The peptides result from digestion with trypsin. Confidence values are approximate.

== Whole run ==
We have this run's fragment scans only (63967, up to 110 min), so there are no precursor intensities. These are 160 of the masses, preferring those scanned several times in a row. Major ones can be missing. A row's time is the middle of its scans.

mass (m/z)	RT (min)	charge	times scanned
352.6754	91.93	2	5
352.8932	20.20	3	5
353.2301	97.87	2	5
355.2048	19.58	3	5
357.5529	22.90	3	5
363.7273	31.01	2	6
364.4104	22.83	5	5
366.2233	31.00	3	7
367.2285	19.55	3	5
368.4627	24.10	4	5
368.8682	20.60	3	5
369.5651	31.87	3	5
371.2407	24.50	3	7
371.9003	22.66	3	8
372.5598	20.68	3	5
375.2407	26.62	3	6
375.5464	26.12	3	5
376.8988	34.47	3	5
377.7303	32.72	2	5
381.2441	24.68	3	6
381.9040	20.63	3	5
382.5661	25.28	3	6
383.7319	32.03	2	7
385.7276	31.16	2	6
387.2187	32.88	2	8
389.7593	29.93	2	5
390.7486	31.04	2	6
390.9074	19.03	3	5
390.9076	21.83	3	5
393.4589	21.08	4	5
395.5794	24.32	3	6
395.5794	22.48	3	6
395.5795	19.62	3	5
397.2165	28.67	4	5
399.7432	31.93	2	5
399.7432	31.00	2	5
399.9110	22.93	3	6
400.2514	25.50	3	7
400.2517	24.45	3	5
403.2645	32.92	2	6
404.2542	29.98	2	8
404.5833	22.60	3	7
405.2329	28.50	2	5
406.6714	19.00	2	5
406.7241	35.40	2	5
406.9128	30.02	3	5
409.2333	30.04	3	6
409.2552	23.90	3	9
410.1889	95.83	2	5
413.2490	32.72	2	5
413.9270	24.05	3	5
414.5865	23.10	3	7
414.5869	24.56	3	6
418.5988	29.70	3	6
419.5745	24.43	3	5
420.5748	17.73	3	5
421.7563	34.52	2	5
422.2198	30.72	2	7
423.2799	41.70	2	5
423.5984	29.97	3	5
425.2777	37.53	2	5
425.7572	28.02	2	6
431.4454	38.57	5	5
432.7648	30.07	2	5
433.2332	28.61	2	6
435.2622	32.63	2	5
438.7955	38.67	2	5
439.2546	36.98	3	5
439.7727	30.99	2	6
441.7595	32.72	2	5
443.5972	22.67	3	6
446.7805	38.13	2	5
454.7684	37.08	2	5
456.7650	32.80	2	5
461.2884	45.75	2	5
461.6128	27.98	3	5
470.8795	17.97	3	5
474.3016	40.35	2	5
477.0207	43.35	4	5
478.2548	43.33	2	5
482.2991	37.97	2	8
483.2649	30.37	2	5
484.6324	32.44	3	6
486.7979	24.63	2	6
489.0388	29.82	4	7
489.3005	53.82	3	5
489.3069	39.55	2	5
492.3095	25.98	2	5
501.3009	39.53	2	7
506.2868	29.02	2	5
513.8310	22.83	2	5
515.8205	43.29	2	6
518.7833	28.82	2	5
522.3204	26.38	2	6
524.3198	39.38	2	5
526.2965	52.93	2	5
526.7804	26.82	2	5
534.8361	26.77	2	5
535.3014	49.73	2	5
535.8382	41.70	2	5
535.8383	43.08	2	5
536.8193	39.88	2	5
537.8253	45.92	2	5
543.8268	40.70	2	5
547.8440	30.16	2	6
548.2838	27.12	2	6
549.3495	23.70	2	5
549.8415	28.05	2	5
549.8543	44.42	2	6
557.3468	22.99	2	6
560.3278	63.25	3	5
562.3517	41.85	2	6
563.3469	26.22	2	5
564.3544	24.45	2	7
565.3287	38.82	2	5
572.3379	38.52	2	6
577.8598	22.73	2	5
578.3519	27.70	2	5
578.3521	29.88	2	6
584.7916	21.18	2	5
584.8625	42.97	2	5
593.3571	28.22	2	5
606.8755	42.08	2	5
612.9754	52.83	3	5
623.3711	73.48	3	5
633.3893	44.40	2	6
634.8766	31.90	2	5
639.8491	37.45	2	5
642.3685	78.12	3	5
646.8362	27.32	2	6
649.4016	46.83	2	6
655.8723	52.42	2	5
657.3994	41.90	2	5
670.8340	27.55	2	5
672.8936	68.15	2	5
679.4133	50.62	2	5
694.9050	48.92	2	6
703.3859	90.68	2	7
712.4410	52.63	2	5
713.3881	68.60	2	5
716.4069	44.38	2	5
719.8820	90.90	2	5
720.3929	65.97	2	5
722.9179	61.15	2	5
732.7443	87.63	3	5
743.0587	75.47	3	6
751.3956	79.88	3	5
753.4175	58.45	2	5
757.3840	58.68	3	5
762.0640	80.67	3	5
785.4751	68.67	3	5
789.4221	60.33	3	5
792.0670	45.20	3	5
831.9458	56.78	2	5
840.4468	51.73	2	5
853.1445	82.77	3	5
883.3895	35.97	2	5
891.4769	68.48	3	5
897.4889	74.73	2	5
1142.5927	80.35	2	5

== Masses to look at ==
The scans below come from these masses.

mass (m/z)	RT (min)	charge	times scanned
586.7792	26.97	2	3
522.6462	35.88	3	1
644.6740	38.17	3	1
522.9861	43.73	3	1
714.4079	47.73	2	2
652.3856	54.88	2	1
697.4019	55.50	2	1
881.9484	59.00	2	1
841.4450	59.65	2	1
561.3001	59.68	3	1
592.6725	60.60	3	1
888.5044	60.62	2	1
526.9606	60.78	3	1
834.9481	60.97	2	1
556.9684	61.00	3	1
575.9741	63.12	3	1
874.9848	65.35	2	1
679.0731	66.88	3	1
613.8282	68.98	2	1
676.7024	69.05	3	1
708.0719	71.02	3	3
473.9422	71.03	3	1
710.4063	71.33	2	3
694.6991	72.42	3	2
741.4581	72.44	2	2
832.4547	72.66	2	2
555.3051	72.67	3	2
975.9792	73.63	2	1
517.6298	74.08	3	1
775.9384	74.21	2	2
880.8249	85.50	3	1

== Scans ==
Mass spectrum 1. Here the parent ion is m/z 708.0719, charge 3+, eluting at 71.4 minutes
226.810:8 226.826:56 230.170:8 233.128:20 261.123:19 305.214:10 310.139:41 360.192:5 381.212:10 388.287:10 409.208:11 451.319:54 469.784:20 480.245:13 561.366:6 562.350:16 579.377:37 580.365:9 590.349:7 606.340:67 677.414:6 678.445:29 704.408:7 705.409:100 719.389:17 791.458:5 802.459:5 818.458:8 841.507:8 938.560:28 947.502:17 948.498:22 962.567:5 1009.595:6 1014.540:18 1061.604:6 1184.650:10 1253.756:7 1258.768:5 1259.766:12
Best hit: (tmtpro)-SVDVPPDVAPYVQK(tmtpro)
Assignment confidence: firm
Other candidates: none
Annotation:
m/z 233.128: internal PY-CO
m/z 261.123: internal PY
m/z 305.214: tag ion
m/z 310.139: internal PPD
m/z 360.192: internal PYV
m/z 409.208: internal DVPP
m/z 451.319: y1+
m/z 469.784: y5++
m/z 480.245: internal PPDVA
m/z 561.366: y2-H2O+
m/z 562.350: y2-NH3+
m/z 579.377: y2+
m/z 606.340: b3+
m/z 677.414: a4+
m/z 678.445: y3+
m/z 705.409: b4+
m/z 802.459: b5+
m/z 841.507: y4+
m/z 938.560: y5+
m/z 1009.595: y6+
m/z 1014.540: b7+
m/z 1061.604: precursor++
m/z 1184.650: b9+

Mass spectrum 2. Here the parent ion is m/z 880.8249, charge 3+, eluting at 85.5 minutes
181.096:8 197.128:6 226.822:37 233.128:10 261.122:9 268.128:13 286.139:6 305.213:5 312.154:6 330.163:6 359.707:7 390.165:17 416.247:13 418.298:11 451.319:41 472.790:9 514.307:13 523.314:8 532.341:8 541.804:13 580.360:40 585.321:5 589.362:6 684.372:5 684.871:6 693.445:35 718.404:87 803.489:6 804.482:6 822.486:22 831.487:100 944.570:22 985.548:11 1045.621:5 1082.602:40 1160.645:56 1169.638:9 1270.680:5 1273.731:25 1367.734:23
Best hit: (tmtpro)-LNGEIITDLPTSPYELEK(tmtpro)
Assignment confidence: firm
Other candidates: none
Annotation:
m/z 233.128: internal PY-CO
m/z 261.122: internal PY
m/z 268.128: internal PTS-H2O
m/z 286.139: internal PTS
m/z 305.213: tag ion
m/z 312.154: internal ITD-H2O
m/z 330.163: internal ITD
m/z 390.165: internal PYE
m/z 418.298: b1+
m/z 451.319: y1+
m/z 532.341: b2+
m/z 541.804: y6++
m/z 580.360: y2+
m/z 585.321: y7++
m/z 589.362: b3+
m/z 684.372: y9++
m/z 684.871: y9++ isotope
m/z 693.445: y3+
m/z 718.404: b4+
m/z 803.489: a5+
m/z 804.482: y4-H2O+
m/z 822.486: y4+
m/z 831.487: b5+
m/z 944.570: b6+
m/z 985.548: y5+
m/z 1045.621: b7+
m/z 1082.602: y6+
m/z 1160.645: b8+
m/z 1169.638: y7+
m/z 1270.680: y8+
m/z 1273.731: b9+
m/z 1367.734: y9+

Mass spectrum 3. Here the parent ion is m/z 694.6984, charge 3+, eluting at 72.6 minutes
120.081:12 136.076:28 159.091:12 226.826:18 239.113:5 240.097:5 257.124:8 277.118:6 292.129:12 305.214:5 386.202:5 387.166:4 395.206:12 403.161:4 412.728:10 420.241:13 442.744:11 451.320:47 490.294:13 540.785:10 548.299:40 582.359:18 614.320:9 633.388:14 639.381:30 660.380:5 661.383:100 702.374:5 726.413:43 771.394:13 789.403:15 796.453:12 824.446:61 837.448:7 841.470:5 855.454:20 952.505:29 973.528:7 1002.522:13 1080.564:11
Best hit: (tmtpro)-DQLYQQFESGMK(tmtpro)
Assignment confidence: firm
Other candidates: none
Annotation:
m/z 120.081: Imm-F
m/z 136.076: Imm-Y
m/z 257.124: internal QQ
m/z 277.118: internal FE
m/z 292.129: internal YQ
m/z 305.214: tag ion
m/z 420.241: b1+
m/z 451.320: y1+
m/z 548.299: b2+
m/z 582.359: y2+
m/z 633.388: a3+
m/z 639.381: y3+
m/z 661.383: b3+
m/z 726.413: y4+
m/z 796.453: a4+
m/z 824.446: b4+
m/z 837.448: y5-H2O+
m/z 855.454: y5+
m/z 952.505: b5+
m/z 1002.522: y6+
m/z 1080.564: b6+

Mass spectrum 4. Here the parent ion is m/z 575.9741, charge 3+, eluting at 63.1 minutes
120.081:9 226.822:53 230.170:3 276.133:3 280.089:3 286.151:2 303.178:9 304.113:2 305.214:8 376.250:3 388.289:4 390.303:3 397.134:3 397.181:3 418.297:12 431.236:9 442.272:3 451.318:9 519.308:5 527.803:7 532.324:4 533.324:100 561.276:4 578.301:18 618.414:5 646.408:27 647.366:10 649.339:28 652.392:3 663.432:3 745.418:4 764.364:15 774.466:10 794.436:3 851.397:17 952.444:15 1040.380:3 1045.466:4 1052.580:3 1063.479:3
Best hit: (tmtpro)-LDIQTSDAFQQR
Assignment confidence: firm
Other candidates: none
Annotation:
m/z 120.081: Imm-F
m/z 276.133: internal FQ
m/z 286.151: y2-NH3+
m/z 303.178: y2+
m/z 304.113: internal TSD
m/z 305.214: tag ion
m/z 390.303: a1+
m/z 418.297: b1+
m/z 431.236: y3+
m/z 533.324: b2+
m/z 561.276: y4-NH3+
m/z 578.301: y4+
m/z 618.414: a3+
m/z 646.408: b3+
m/z 649.339: y5+
m/z 764.364: y6+
m/z 774.466: b4+
m/z 851.397: y7+
m/z 952.444: y8+
m/z 1063.479: y9-NH3+

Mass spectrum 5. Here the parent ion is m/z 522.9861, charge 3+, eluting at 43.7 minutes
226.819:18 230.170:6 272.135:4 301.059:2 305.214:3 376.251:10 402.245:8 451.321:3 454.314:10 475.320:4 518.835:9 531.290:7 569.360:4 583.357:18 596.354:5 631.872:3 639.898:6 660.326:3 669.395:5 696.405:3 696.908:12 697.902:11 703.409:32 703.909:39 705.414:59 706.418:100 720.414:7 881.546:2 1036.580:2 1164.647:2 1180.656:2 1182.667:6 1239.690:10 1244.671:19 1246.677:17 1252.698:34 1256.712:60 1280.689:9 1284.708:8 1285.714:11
Best hit: (tmtpro)-AVK(tmtpro)EELNR
Assignment confidence: firm
Other candidates: none
Annotation:
m/z 272.135: y2-NH3+
m/z 305.214: tag ion
m/z 376.251: b1+
m/z 402.245: y3+
m/z 454.314: b3++
m/z 475.320: b2+
m/z 518.835: b4++
m/z 531.290: y4+
m/z 583.357: b5++
m/z 596.354: y7++
m/z 639.898: b6++
m/z 660.326: y5+

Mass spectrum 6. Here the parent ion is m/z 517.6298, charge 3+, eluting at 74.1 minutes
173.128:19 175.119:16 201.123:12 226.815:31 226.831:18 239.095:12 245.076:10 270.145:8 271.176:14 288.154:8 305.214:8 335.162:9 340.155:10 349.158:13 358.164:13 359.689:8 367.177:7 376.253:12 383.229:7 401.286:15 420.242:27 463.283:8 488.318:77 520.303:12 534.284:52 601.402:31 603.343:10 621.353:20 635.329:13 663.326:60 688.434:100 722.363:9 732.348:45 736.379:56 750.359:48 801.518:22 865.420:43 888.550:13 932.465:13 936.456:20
Best hit: (tmtpro)-DNESLSLSILR
Assignment confidence: firm
Other candidates: none
Annotation:
m/z 173.128: internal SL-CO
m/z 175.119: y1+
m/z 201.123: internal SL
m/z 270.145: internal SLS-H2O
m/z 271.176: y2-NH3+
m/z 288.154: internal SLS
m/z 305.214: tag ion
m/z 401.286: y3+
m/z 420.242: b1+
m/z 488.318: y4+
m/z 534.284: b2+
m/z 601.402: y5+
m/z 635.329: a3+
m/z 663.326: b3+
m/z 688.434: y6+
m/z 722.363: a4+
m/z 732.348: b4-H2O+
m/z 750.359: b4+
m/z 801.518: y7+
m/z 888.550: y8+
m/z 932.465: b6-H2O+

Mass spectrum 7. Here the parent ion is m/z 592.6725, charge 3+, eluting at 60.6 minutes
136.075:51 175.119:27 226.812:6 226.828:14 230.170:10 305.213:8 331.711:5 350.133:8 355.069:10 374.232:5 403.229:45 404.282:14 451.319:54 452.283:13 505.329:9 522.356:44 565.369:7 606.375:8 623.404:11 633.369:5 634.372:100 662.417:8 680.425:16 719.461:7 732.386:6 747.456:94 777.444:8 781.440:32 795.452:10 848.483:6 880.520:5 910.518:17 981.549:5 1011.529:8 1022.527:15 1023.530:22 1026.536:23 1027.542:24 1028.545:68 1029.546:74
Best hit: (tmtpro)-VTEIYADGTAK(tmtpro)
Assignment confidence: firm
Other candidates: none
Annotation:
m/z 136.075: Imm-Y
m/z 305.213: tag ion
m/z 331.711: y4-H2O++
m/z 350.133: internal YAD
m/z 404.282: b1+
m/z 451.319: y1+
m/z 505.329: b2+
m/z 522.356: y2+
m/z 606.375: a3+
m/z 623.404: y3+
m/z 634.372: b3+
m/z 662.417: y4-H2O+
m/z 680.425: y4+
m/z 719.461: a4+
m/z 747.456: b4+
m/z 777.444: y5-H2O+
m/z 795.452: y5+
m/z 848.483: y6-H2O+
m/z 910.518: b5+
m/z 981.549: b6+
m/z 1029.546: y7+

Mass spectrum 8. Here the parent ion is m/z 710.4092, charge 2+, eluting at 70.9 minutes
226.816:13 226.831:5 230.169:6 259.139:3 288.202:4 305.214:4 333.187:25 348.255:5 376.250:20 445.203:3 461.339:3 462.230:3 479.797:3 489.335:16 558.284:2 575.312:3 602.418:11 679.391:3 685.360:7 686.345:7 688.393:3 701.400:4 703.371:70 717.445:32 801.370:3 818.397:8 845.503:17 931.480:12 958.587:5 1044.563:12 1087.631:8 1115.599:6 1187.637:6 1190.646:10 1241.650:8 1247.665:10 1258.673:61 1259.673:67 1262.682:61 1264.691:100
Best hit: (tmtpro)-AILDQLEGTR
Assignment confidence: firm
Other candidates: none
Annotation:
m/z 259.139: y2-NH3+
m/z 305.214: tag ion
m/z 333.187: y3+
m/z 348.255: a1+
m/z 376.250: b1+
m/z 445.203: y4-NH3+
m/z 461.339: a2+
m/z 462.230: y4+
m/z 489.335: b2+
m/z 558.284: y5-NH3+
m/z 575.312: y5+
m/z 602.418: b3+
m/z 685.360: y6-H2O+
m/z 686.345: y6-NH3+
m/z 701.400: precursor-H2O++
m/z 703.371: y6+
m/z 717.445: b4+
m/z 801.370: y7-NH3+
m/z 818.397: y7+
m/z 845.503: b5+
m/z 931.480: y8+
m/z 958.587: b6+
m/z 1044.563: y9+
m/z 1087.631: b7+

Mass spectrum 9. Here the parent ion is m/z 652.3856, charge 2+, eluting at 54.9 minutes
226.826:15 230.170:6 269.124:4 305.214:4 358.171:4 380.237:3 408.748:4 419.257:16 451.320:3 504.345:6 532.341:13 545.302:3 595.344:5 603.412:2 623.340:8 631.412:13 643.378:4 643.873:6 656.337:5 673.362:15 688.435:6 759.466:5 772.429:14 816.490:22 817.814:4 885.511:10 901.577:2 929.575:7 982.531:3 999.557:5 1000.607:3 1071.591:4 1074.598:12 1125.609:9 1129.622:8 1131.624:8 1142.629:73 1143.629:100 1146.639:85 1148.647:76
Best hit: (tmtpro)-NIVGAGLAER
Assignment confidence: firm
Other candidates: none
Annotation:
m/z 305.214: tag ion
m/z 358.171: y3-NH3+
m/z 419.257: b1+
m/z 504.345: a2+
m/z 532.341: b2+
m/z 545.302: y5+
m/z 603.412: a3+
m/z 631.412: b3+
m/z 643.378: precursor-H2O++
m/z 643.873: precursor-NH3++
m/z 656.337: y7-NH3+
m/z 673.362: y7+
m/z 688.435: b4+
m/z 759.466: b5+
m/z 772.429: y8+
m/z 816.490: b6+
m/z 885.511: y9+
m/z 901.577: a7+
m/z 929.575: b7+
m/z 1000.607: b8+

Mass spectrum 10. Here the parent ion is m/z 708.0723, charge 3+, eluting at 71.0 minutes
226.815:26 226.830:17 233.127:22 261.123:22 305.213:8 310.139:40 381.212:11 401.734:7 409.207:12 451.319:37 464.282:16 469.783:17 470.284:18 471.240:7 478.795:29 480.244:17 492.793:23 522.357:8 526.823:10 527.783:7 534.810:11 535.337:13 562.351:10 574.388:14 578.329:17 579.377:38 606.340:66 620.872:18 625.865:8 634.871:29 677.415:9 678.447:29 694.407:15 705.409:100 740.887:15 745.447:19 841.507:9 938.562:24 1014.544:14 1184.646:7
The same precursor as scan 1 and at about the same time. Shared peaks include that scan's b7+, b9+, y1+, y2+, y3+, y4+, y5+ and y5++.
Best hit: (tmtpro)-SVDVPPDVAPYVQK(tmtpro)
Assignment confidence: firm
Other candidates: none
Annotation:
m/z 233.127: internal PY-CO
m/z 261.123: internal PY
m/z 305.213: tag ion
m/z 310.139: internal PPD
m/z 409.207: internal DVPP
m/z 451.319: y1+
m/z 469.783: y5++
m/z 470.284: y5++ isotope
m/z 480.244: internal PPDVA
m/z 562.351: y2-NH3+
m/z 579.377: y2+
m/z 606.340: b3+
m/z 677.415: a4+
m/z 678.447: y3+
m/z 705.409: b4+
m/z 841.507: y4+
m/z 938.562: y5+
m/z 1014.544: b7+
m/z 1184.646: b9+

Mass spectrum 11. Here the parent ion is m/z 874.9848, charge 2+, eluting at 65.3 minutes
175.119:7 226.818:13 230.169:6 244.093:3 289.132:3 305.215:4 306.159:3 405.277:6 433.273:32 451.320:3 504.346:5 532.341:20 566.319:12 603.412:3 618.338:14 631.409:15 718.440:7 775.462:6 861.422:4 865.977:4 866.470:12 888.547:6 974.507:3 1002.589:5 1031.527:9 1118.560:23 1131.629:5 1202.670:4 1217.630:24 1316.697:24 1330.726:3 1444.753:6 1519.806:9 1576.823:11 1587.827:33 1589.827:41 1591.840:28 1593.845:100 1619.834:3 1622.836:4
Best hit: (tmtpro)-QVVSGLNEAQLMR
Assignment confidence: firm
Other candidates: none
Annotation:
m/z 175.119: y1+
m/z 244.093: internal NE
m/z 289.132: y2-NH3+
m/z 305.215: tag ion
m/z 306.159: y2+
m/z 405.277: a1+
m/z 433.273: b1+
m/z 504.346: a2+
m/z 532.341: b2+
m/z 603.412: a3+
m/z 618.338: y5+
m/z 631.409: b3+
m/z 718.440: b4+
m/z 775.462: b5+
m/z 861.422: y7+
m/z 865.977: precursor-H2O++
m/z 866.470: precursor-NH3++
m/z 888.547: b6+
m/z 974.507: y8+
m/z 1002.589: b7+
m/z 1031.527: y9+
m/z 1118.560: y10+
m/z 1131.629: b8+
m/z 1202.670: b9+
m/z 1217.630: y11+
m/z 1316.697: y12+
m/z 1330.726: b10+

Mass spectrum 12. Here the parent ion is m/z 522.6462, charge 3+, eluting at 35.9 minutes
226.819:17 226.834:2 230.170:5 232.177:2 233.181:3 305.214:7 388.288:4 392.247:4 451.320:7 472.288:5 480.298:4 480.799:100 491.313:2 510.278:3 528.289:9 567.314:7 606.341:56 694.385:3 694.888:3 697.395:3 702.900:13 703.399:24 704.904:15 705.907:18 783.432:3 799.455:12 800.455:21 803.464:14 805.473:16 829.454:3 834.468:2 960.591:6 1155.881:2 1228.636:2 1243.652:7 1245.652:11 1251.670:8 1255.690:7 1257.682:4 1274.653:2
Best hit: (tmtpro)-SVDPAANRK(tmtpro)
Assignment confidence: firm
Other candidates: none
Annotation:
m/z 305.214: tag ion
m/z 392.247: b1+
m/z 451.320: y1+
m/z 472.288: y6-NH3++
m/z 480.799: y6++
m/z 491.313: b2+
m/z 510.278: internal PAANR
m/z 606.341: b3+
m/z 703.399: b4+
m/z 960.591: y6+

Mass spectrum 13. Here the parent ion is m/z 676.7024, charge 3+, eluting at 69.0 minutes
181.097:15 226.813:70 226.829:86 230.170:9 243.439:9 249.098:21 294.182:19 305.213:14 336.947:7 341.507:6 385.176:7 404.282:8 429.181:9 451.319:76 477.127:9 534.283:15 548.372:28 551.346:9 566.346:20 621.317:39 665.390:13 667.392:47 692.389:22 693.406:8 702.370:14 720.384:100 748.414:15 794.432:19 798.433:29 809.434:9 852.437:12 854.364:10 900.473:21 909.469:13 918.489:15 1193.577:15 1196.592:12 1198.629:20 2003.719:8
Best hit: (tmtpro)-NDSVPTLAQMTDK(tmtpro)
Assignment confidence: firm
Other candidates: none
Annotation:
m/z 305.213: tag ion
m/z 451.319: y1+
m/z 534.283: b2+
m/z 566.346: y2+
m/z 621.317: b3+
m/z 667.392: y3+
m/z 692.389: a4+
m/z 702.370: b4-H2O+
m/z 720.384: b4+
m/z 798.433: y4+
m/z 900.473: b6-H2O+
m/z 909.469: y5-NH3+
m/z 918.489: b6+

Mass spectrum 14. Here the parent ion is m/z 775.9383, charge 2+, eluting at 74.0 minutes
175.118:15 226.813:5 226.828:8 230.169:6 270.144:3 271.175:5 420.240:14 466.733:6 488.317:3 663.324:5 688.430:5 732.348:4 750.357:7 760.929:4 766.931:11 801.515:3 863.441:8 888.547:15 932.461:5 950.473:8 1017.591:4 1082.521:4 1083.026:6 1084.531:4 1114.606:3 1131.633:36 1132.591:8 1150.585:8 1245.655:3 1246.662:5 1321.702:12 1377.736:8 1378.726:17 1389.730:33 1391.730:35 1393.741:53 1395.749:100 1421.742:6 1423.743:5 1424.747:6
Same neutral mass as scan 6, at another charge and at about the same time. Shared peaks include scan 6's b1+, b3+, b4+, y1+, y4+, y6+, y7+ and y8+.
Best hit: (tmtpro)-DNESLSLSILR
Assignment confidence: firm
Other candidates: none
Annotation:
m/z 175.118: y1+
m/z 271.175: y2-NH3+
m/z 420.240: b1+
m/z 488.317: y4+
m/z 663.324: b3+
m/z 688.430: y6+
m/z 732.348: b4-H2O+
m/z 750.357: b4+
m/z 766.931: precursor-H2O++
m/z 801.515: y7+
m/z 863.441: b5+
m/z 888.547: y8+
m/z 932.461: b6-H2O+
m/z 950.473: b6+
m/z 1017.591: y9+
m/z 1114.606: y10-NH3+
m/z 1131.633: y10+
m/z 1150.585: b8+
m/z 1245.655: b9-H2O+

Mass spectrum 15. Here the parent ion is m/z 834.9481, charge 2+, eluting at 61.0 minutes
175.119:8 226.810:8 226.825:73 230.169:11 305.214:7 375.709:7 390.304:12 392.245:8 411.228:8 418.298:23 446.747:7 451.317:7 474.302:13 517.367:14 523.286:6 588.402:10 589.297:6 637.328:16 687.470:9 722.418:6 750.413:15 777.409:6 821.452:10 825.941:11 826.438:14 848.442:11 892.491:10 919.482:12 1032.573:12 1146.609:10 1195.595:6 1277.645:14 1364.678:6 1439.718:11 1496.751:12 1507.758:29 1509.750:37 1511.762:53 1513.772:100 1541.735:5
Best hit: (tmtpro)-SMNIAASSELVSR
Assignment confidence: firm
Other candidates: none
Annotation:
m/z 175.119: y1+
m/z 305.214: tag ion
m/z 392.245: b1+
m/z 474.302: y4+
m/z 523.286: b2+
m/z 637.328: b3+
m/z 722.418: a4+
m/z 750.413: b4+
m/z 777.409: y7+
m/z 821.452: b5+
m/z 825.941: precursor-H2O++
m/z 826.438: precursor-NH3++
m/z 848.442: y8+
m/z 892.491: b6+
m/z 919.482: y9+
m/z 1032.573: y10+
m/z 1146.609: y11+
m/z 1195.595: b9+
m/z 1277.645: y12+

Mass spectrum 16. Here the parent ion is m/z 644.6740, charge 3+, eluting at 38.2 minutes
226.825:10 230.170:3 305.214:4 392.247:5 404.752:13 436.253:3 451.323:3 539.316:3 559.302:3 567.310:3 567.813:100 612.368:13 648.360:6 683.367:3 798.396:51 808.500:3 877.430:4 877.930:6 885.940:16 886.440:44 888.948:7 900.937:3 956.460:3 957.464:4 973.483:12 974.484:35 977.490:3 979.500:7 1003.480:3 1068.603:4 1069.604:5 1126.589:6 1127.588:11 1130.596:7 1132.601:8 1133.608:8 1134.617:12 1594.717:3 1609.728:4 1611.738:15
Best hit: (tmtpro)-SFSGDPNDK(tmtpro)NSR
Assignment confidence: good
Other candidates: none
Annotation:
m/z 305.214: tag ion
m/z 392.247: b1+
m/z 404.752: y4++
m/z 539.316: b2+
m/z 559.302: y7-NH3++
m/z 567.813: y7++
m/z 683.367: b4+
m/z 798.396: b5+
m/z 808.500: y4+
m/z 877.430: b6-H2O+
m/z 1134.617: y7+

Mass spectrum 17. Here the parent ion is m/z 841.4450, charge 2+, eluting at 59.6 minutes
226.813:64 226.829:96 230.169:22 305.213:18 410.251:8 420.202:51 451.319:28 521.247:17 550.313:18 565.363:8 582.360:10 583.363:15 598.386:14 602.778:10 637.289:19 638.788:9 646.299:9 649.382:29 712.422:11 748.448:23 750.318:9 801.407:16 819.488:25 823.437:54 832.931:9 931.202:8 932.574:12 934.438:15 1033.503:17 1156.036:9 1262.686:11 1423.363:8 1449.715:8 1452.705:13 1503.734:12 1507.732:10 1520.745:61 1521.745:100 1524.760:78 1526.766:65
Best hit: (tmtpro)-GSTVVAITNDMNR
Assignment confidence: firm
Other candidates: none
Annotation:
m/z 305.213: tag ion
m/z 420.202: y3+
m/z 550.313: b3+
m/z 649.382: b4+
m/z 748.448: b5+
m/z 750.318: y6+
m/z 819.488: b6+
m/z 832.931: precursor-NH3++
m/z 932.574: b7+
m/z 934.438: y8+
m/z 1033.503: y9+
m/z 1262.686: b10+

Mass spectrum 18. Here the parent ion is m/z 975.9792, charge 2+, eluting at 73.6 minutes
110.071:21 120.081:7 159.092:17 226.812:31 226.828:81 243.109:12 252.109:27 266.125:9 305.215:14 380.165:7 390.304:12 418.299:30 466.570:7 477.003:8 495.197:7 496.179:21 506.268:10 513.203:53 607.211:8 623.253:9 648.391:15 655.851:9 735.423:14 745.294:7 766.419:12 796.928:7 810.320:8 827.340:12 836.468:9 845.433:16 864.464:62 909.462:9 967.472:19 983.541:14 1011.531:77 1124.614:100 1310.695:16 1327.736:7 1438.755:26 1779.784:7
Best hit: (tmtpro)-ITESEFLWQHNQD
Assignment confidence: firm
Other candidates: none
Annotation:
m/z 110.071: Imm-H
m/z 120.081: Imm-F
m/z 159.092: Imm-W
m/z 243.109: internal NQ
m/z 252.109: internal HN
m/z 266.125: internal QH
m/z 305.215: tag ion
m/z 390.304: a1+
m/z 418.299: b1+
m/z 495.197: y4-H2O+
m/z 496.179: y4-NH3+
m/z 513.203: y4+
m/z 623.253: y5-H2O+
m/z 648.391: b3+
m/z 735.423: b4+
m/z 810.320: y6-NH3+
m/z 827.340: y6+
m/z 836.468: a5+
m/z 845.433: b11++
m/z 864.464: b5+
m/z 909.462: b12++
m/z 967.472: precursor-NH3++
m/z 983.541: a6+
m/z 1011.531: b6+
m/z 1124.614: b7+
m/z 1310.695: b8+
m/z 1438.755: b9+

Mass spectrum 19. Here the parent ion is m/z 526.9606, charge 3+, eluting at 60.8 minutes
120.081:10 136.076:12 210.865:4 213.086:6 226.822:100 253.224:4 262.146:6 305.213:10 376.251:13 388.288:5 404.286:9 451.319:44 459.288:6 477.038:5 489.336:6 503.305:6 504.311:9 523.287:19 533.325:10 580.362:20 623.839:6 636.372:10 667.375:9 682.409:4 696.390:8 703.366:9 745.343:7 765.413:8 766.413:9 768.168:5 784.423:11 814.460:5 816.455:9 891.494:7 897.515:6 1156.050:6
Best hit: (tmtpro)-AM(ox)LESFEK(tmtpro)
Assignment confidence: firm
Other candidates: none
Annotation:
m/z 120.081: Imm-F
m/z 305.213: tag ion
m/z 376.251: b1+
m/z 451.319: y1+
m/z 459.288: b2-CH4SO+
m/z 523.287: b2+
m/z 580.362: y2+
m/z 636.372: b3+
m/z 765.413: b4+
m/z 814.460: y4+

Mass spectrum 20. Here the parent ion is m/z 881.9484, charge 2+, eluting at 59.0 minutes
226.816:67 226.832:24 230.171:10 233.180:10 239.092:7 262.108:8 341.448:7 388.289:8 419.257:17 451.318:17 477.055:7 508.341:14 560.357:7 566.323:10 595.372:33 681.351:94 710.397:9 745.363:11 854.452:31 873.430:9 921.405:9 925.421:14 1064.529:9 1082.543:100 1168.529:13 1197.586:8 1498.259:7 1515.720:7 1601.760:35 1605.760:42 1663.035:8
Best hit: (tmtpro)-NFDPMGSDSGK(tmtpro)
Assignment confidence: firm
Other candidates: none
Annotation:
m/z 419.257: b1+
m/z 451.318: y1+
m/z 508.341: y2+
m/z 566.323: b2+
m/z 595.372: y3+
m/z 681.351: b3+
m/z 710.397: y4+
m/z 854.452: y6+
m/z 873.430: precursor-NH3++
m/z 1064.529: y8-H2O+
m/z 1082.543: y8+
m/z 1168.529: b8+

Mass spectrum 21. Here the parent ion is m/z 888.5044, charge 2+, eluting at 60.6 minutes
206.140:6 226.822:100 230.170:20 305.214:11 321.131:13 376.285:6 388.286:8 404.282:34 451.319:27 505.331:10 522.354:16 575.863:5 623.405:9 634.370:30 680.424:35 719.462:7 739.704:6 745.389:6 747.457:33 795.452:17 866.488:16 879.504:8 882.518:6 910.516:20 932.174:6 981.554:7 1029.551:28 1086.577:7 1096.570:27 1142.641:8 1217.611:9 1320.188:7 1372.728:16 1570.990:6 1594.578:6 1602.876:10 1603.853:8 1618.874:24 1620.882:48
Same neutral mass as scan 7, at another charge and at about the same time. The peaks in common include scan 7's b5+, b6+, y1+, y2+, y3+, y4+, y5+ and y7+.
Best hit: (tmtpro)-VTEIYADGTAK(tmtpro)
Assignment confidence: firm
Other candidates: none
Annotation:
m/z 305.214: tag ion
m/z 376.285: a1+
m/z 404.282: b1+
m/z 451.319: y1+
m/z 505.331: b2+
m/z 522.354: y2+
m/z 623.405: y3+
m/z 634.370: b3+
m/z 680.424: y4+
m/z 719.462: a4+
m/z 747.457: b4+
m/z 795.452: y5+
m/z 866.488: y6+
m/z 879.504: precursor-H2O++
m/z 882.518: a5+
m/z 910.516: b5+
m/z 981.554: b6+
m/z 1029.551: y7+
m/z 1096.570: b7+
m/z 1142.641: y8+
m/z 1372.728: y10+

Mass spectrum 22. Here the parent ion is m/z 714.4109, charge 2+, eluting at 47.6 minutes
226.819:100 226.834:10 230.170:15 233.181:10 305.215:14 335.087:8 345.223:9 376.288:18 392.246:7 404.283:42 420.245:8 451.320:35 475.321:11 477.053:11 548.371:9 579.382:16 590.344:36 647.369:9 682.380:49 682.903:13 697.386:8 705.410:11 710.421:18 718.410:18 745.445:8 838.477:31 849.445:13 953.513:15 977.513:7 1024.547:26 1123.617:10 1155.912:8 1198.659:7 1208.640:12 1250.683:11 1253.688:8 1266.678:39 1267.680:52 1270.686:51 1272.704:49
Best hit: (tmtpro)-VADGAMQK(tmtpro)
Assignment confidence: firm
Other candidates: none
Annotation:
m/z 305.215: tag ion
m/z 376.288: a1+
m/z 404.283: b1+
m/z 451.320: y1+
m/z 475.321: b2+
m/z 579.382: y2+
m/z 590.344: b3+
m/z 647.369: b4+
m/z 705.410: precursor-H2O++
m/z 710.421: y3+
m/z 718.410: b5+
m/z 838.477: y5+
m/z 849.445: b6+
m/z 953.513: y6+
m/z 977.513: b7+
m/z 1024.547: y7+

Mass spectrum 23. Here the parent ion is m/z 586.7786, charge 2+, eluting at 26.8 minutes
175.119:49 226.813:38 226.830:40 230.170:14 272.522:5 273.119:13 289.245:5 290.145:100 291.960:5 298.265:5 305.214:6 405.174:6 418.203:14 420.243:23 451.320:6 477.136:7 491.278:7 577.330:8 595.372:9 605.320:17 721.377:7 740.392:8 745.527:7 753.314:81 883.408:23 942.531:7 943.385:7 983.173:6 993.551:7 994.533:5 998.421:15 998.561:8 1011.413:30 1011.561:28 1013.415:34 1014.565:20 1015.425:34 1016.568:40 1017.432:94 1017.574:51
Best hit: (tmtpro)-DANYDDR
Assignment confidence: good
Other candidates: none
Annotation:
m/z 175.119: y1+
m/z 273.119: y2-NH3+
m/z 290.145: y2+
m/z 305.214: tag ion
m/z 405.174: y3+
m/z 420.243: b1+
m/z 491.278: b2+
m/z 577.330: a3+
m/z 605.320: b3+
m/z 753.314: y6+
m/z 883.408: b5+

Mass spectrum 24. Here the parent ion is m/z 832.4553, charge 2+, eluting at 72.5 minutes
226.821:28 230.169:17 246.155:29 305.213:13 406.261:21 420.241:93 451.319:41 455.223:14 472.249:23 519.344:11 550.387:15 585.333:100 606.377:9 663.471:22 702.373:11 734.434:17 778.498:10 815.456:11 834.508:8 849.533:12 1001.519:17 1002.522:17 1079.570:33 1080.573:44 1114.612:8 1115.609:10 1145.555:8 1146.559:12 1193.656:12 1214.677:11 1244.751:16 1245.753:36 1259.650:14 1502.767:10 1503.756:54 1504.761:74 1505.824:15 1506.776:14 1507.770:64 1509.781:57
Best hit: (tmtpro)-TLSQVMDIPEAR
Assignment confidence: firm
Other candidates: none
Annotation:
m/z 246.155: y2+
m/z 305.213: tag ion
m/z 406.261: b1+
m/z 455.223: y4-NH3+
m/z 472.249: y4+
m/z 519.344: b2+
m/z 585.333: y5+
m/z 606.377: b3+
m/z 734.434: b4+
m/z 1079.570: b7+
m/z 1080.573: b7+ isotope
m/z 1145.555: y10+

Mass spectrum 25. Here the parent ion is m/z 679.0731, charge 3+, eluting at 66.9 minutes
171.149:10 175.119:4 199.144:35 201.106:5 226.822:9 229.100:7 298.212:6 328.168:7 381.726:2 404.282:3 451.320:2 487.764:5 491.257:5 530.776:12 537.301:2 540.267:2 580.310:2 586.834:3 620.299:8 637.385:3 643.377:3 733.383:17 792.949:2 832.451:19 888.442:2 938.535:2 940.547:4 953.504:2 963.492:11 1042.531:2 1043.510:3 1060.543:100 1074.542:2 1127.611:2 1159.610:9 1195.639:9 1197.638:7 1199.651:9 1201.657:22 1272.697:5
Best hit: (tmtpro)-VSRDPDVVLLADK(tmtpro)
Assignment confidence: good
Other candidates: none
Annotation:
m/z 381.726: b4++
m/z 404.282: b1+
m/z 451.320: y1+
m/z 487.764: b6++
m/z 537.301: b7++
m/z 586.834: b8++
m/z 637.385: y3+
m/z 643.377: b9++
m/z 792.949: b12++

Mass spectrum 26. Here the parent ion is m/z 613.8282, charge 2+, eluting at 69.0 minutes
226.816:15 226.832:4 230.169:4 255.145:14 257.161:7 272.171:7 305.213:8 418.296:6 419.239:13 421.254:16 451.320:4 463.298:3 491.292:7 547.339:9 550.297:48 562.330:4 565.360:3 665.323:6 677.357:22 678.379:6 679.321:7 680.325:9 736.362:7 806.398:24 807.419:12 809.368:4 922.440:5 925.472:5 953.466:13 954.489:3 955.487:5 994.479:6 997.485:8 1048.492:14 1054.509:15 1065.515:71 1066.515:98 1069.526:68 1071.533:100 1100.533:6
Best hit: (tmtpro)-WADEFVR
Assignment confidence: firm
Other candidates: none
Annotation:
m/z 257.161: y2-NH3+
m/z 305.213: tag ion
m/z 421.254: y3+
m/z 463.298: a1+
m/z 491.292: b1+
m/z 550.297: y4+
m/z 562.330: b2+
m/z 665.323: y5+
m/z 677.357: b3+
m/z 736.362: y6+
m/z 806.398: b4+
m/z 925.472: a5+
m/z 953.466: b5+

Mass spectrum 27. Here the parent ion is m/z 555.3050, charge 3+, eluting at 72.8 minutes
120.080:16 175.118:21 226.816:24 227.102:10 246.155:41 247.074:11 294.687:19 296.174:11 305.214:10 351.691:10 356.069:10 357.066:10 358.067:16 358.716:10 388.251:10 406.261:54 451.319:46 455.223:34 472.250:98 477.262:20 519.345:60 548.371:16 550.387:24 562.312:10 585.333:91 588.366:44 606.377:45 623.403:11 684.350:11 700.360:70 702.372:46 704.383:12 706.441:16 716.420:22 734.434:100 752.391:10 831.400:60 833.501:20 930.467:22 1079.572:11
Same neutral mass as scan 24, at another charge and at about the same time. Shared peaks include that scan's b1+, b2+, b3+, b4+, b7+, y2+, y4+ and y5+.
Best hit: (tmtpro)-TLSQVMDIPEAR
Assignment confidence: firm
Other candidates: none
Annotation:
m/z 175.118: y1+
m/z 227.102: internal PE
m/z 246.155: y2+
m/z 247.074: internal MD
m/z 305.214: tag ion
m/z 406.261: b1+
m/z 455.223: y4-NH3+
m/z 472.250: y4+
m/z 519.345: b2+
m/z 585.333: y5+
m/z 588.366: b3-H2O+
m/z 606.377: b3+
m/z 700.360: y6+
m/z 706.441: a4+
m/z 716.420: b4-H2O+
m/z 734.434: b4+
m/z 831.400: y7+
m/z 833.501: b5+
m/z 930.467: y8+
m/z 1079.572: b7+

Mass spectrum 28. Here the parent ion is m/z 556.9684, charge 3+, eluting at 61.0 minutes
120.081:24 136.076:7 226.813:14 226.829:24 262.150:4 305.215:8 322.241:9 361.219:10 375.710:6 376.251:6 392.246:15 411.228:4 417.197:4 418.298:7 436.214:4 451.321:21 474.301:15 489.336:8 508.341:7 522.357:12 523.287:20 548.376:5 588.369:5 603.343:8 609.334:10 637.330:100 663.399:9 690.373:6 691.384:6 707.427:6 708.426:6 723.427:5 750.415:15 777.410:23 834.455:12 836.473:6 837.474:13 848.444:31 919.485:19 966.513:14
The same neutral mass as scan 15, at another charge and at about the same time. Recurring here: that scan's b1+, b2+, b3+, b4+, y4+, y7+, y8+ and y9+.
Best hit: (tmtpro)-SMNIAASSELVSR
Assignment confidence: firm
Other candidates: none
Annotation:
m/z 262.150: y2+
m/z 305.215: tag ion
m/z 361.219: y3+
m/z 392.246: b1+
m/z 417.197: internal SSEL
m/z 474.301: y4+
m/z 523.287: b2+
m/z 603.343: y5+
m/z 609.334: a3+
m/z 637.330: b3+
m/z 690.373: y6+
m/z 750.415: b4+
m/z 777.410: y7+
m/z 848.444: y8+
m/z 919.485: y9+

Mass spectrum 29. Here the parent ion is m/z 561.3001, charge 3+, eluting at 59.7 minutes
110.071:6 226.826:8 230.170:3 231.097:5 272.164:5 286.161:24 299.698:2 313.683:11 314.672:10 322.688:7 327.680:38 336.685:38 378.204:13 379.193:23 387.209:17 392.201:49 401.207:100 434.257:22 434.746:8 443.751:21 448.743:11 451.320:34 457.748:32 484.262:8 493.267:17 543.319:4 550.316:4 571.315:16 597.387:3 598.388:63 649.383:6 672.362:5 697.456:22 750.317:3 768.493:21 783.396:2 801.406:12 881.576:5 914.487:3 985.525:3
Same neutral mass as scan 17, in a different charge state and at about the same time. Shared peaks include scan 17's b3+, b4+ and y6+.
Best hit: (tmtpro)-GSTVVAITNDMNR
Assignment confidence: good
Other candidates: none
Annotation:
m/z 550.316: b3+
m/z 649.383: b4+
m/z 750.317: y6+
Apparently also in the isolation window: (tmtpro)-EHTEIAVFK(tmtpro)/3 at m/z 561.33, with y1+ 451.320, b2+ 571.315, y2+ 598.388, b3+ 672.362, y3+ 697.456, y4+ 768.493, b4+ 801.406, y5+ 881.576, b5+ 914.487, b6+ 985.525

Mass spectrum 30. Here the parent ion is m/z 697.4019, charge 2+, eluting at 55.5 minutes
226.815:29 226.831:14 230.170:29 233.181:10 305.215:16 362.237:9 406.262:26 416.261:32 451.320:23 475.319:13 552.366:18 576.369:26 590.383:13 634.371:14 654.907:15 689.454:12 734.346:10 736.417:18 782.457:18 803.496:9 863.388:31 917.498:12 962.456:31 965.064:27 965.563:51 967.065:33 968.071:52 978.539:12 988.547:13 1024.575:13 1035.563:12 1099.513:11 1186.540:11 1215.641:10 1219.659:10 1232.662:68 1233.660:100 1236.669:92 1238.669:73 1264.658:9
Best hit: (tmtpro)-TASTALEGIAR
Assignment confidence: good
Other candidates: none
Annotation:
m/z 305.215: tag ion
m/z 406.262: b1+
m/z 416.261: y4+
m/z 736.417: b5+
m/z 917.498: y9+
m/z 978.539: b7+
m/z 988.547: y10+
m/z 1035.563: b8+

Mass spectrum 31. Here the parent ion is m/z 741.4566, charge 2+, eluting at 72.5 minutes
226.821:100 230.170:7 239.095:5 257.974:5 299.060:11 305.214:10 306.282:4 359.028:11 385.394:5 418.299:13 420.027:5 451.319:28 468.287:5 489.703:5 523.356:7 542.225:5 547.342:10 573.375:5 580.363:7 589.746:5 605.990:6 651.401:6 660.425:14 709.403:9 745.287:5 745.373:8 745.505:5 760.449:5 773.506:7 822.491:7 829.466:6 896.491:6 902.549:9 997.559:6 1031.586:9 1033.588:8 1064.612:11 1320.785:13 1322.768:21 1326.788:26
Best hit: (tmtpro)-IELIEEK(tmtpro)
Assignment confidence: firm
Other candidates: none
Annotation:
m/z 305.214: tag ion
m/z 418.299: b1+
m/z 451.319: y1+
m/z 468.287: y5++
m/z 547.342: b2+
m/z 580.363: y2+
m/z 660.425: b3+
m/z 709.403: y3+
m/z 773.506: b4+
m/z 822.491: y4+
m/z 902.549: b5+
m/z 1031.586: b6+
m/z 1064.612: y6+

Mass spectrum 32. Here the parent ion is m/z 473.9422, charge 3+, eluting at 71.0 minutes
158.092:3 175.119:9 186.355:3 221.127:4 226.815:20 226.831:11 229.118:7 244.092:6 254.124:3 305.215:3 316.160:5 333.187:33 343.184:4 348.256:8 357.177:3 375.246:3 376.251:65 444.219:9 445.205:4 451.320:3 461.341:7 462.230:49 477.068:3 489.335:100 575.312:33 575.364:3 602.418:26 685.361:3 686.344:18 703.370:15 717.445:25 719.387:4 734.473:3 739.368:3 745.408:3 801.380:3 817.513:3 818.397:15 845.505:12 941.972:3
The same neutral mass as scan 8, at another charge and at about the same time. Recurring here: scan 8's b3+, b4+, b5+, y3+, y4+, y5+, y6+ and y7+.
Best hit: (tmtpro)-AILDQLEGTR
Assignment confidence: firm
Other candidates: none
Annotation:
m/z 158.092: y1-NH3+
m/z 175.119: y1+
m/z 229.118: internal LD
m/z 244.092: internal DQ
m/z 305.215: tag ion
m/z 316.160: y3-NH3+
m/z 333.187: y3+
m/z 343.184: y6-H2O++
m/z 348.256: a1+
m/z 357.177: internal LDQ
m/z 376.251: b1+
m/z 444.219: y4-H2O+
m/z 445.205: y4-NH3+
m/z 461.341: a2+
m/z 462.230: y4+
m/z 489.335: b2+
m/z 575.312: y5+
m/z 602.418: b3+
m/z 685.361: y6-H2O+
m/z 686.344: y6-NH3+
m/z 703.370: y6+
m/z 717.445: b4+
m/z 817.513: a5+
m/z 818.397: y7+
m/z 845.505: b5+

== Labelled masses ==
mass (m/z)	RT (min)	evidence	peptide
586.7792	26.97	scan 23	(tmtpro)-DANYDDR
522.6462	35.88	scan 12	(tmtpro)-SVDPAANRK(tmtpro)
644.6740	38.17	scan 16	(tmtpro)-SFSGDPNDK(tmtpro)NSR
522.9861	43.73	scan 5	(tmtpro)-AVK(tmtpro)EELNR
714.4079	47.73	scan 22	(tmtpro)-VADGAMQK(tmtpro)
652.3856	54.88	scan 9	(tmtpro)-NIVGAGLAER
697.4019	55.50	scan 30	(tmtpro)-TASTALEGIAR
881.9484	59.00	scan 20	(tmtpro)-NFDPMGSDSGK(tmtpro)
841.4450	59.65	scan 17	(tmtpro)-GSTVVAITNDMNR
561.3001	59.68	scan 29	(tmtpro)-GSTVVAITNDMNR
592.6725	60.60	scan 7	(tmtpro)-VTEIYADGTAK(tmtpro)
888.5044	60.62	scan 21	(tmtpro)-VTEIYADGTAK(tmtpro)
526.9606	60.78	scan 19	(tmtpro)-AM(ox)LESFEK(tmtpro)
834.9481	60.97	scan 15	(tmtpro)-SMNIAASSELVSR
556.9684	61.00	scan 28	(tmtpro)-SMNIAASSELVSR
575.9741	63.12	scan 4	(tmtpro)-LDIQTSDAFQQR
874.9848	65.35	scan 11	(tmtpro)-QVVSGLNEAQLMR
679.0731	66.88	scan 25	(tmtpro)-VSRDPDVVLLADK(tmtpro)
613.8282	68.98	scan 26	(tmtpro)-WADEFVR
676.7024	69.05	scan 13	(tmtpro)-NDSVPTLAQMTDK(tmtpro)
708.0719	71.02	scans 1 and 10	(tmtpro)-SVDVPPDVAPYVQK(tmtpro)
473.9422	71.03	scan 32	(tmtpro)-AILDQLEGTR
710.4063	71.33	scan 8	(tmtpro)-AILDQLEGTR
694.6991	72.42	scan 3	(tmtpro)-DQLYQQFESGMK(tmtpro)
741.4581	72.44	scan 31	(tmtpro)-IELIEEK(tmtpro)
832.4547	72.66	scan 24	(tmtpro)-TLSQVMDIPEAR
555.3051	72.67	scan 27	(tmtpro)-TLSQVMDIPEAR
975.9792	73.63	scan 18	(tmtpro)-ITESEFLWQHNQD
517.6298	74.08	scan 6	(tmtpro)-DNESLSLSILR
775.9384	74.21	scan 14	(tmtpro)-DNESLSLSILR
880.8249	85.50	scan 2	(tmtpro)-LNGEIITDLPTSPYELEK(tmtpro)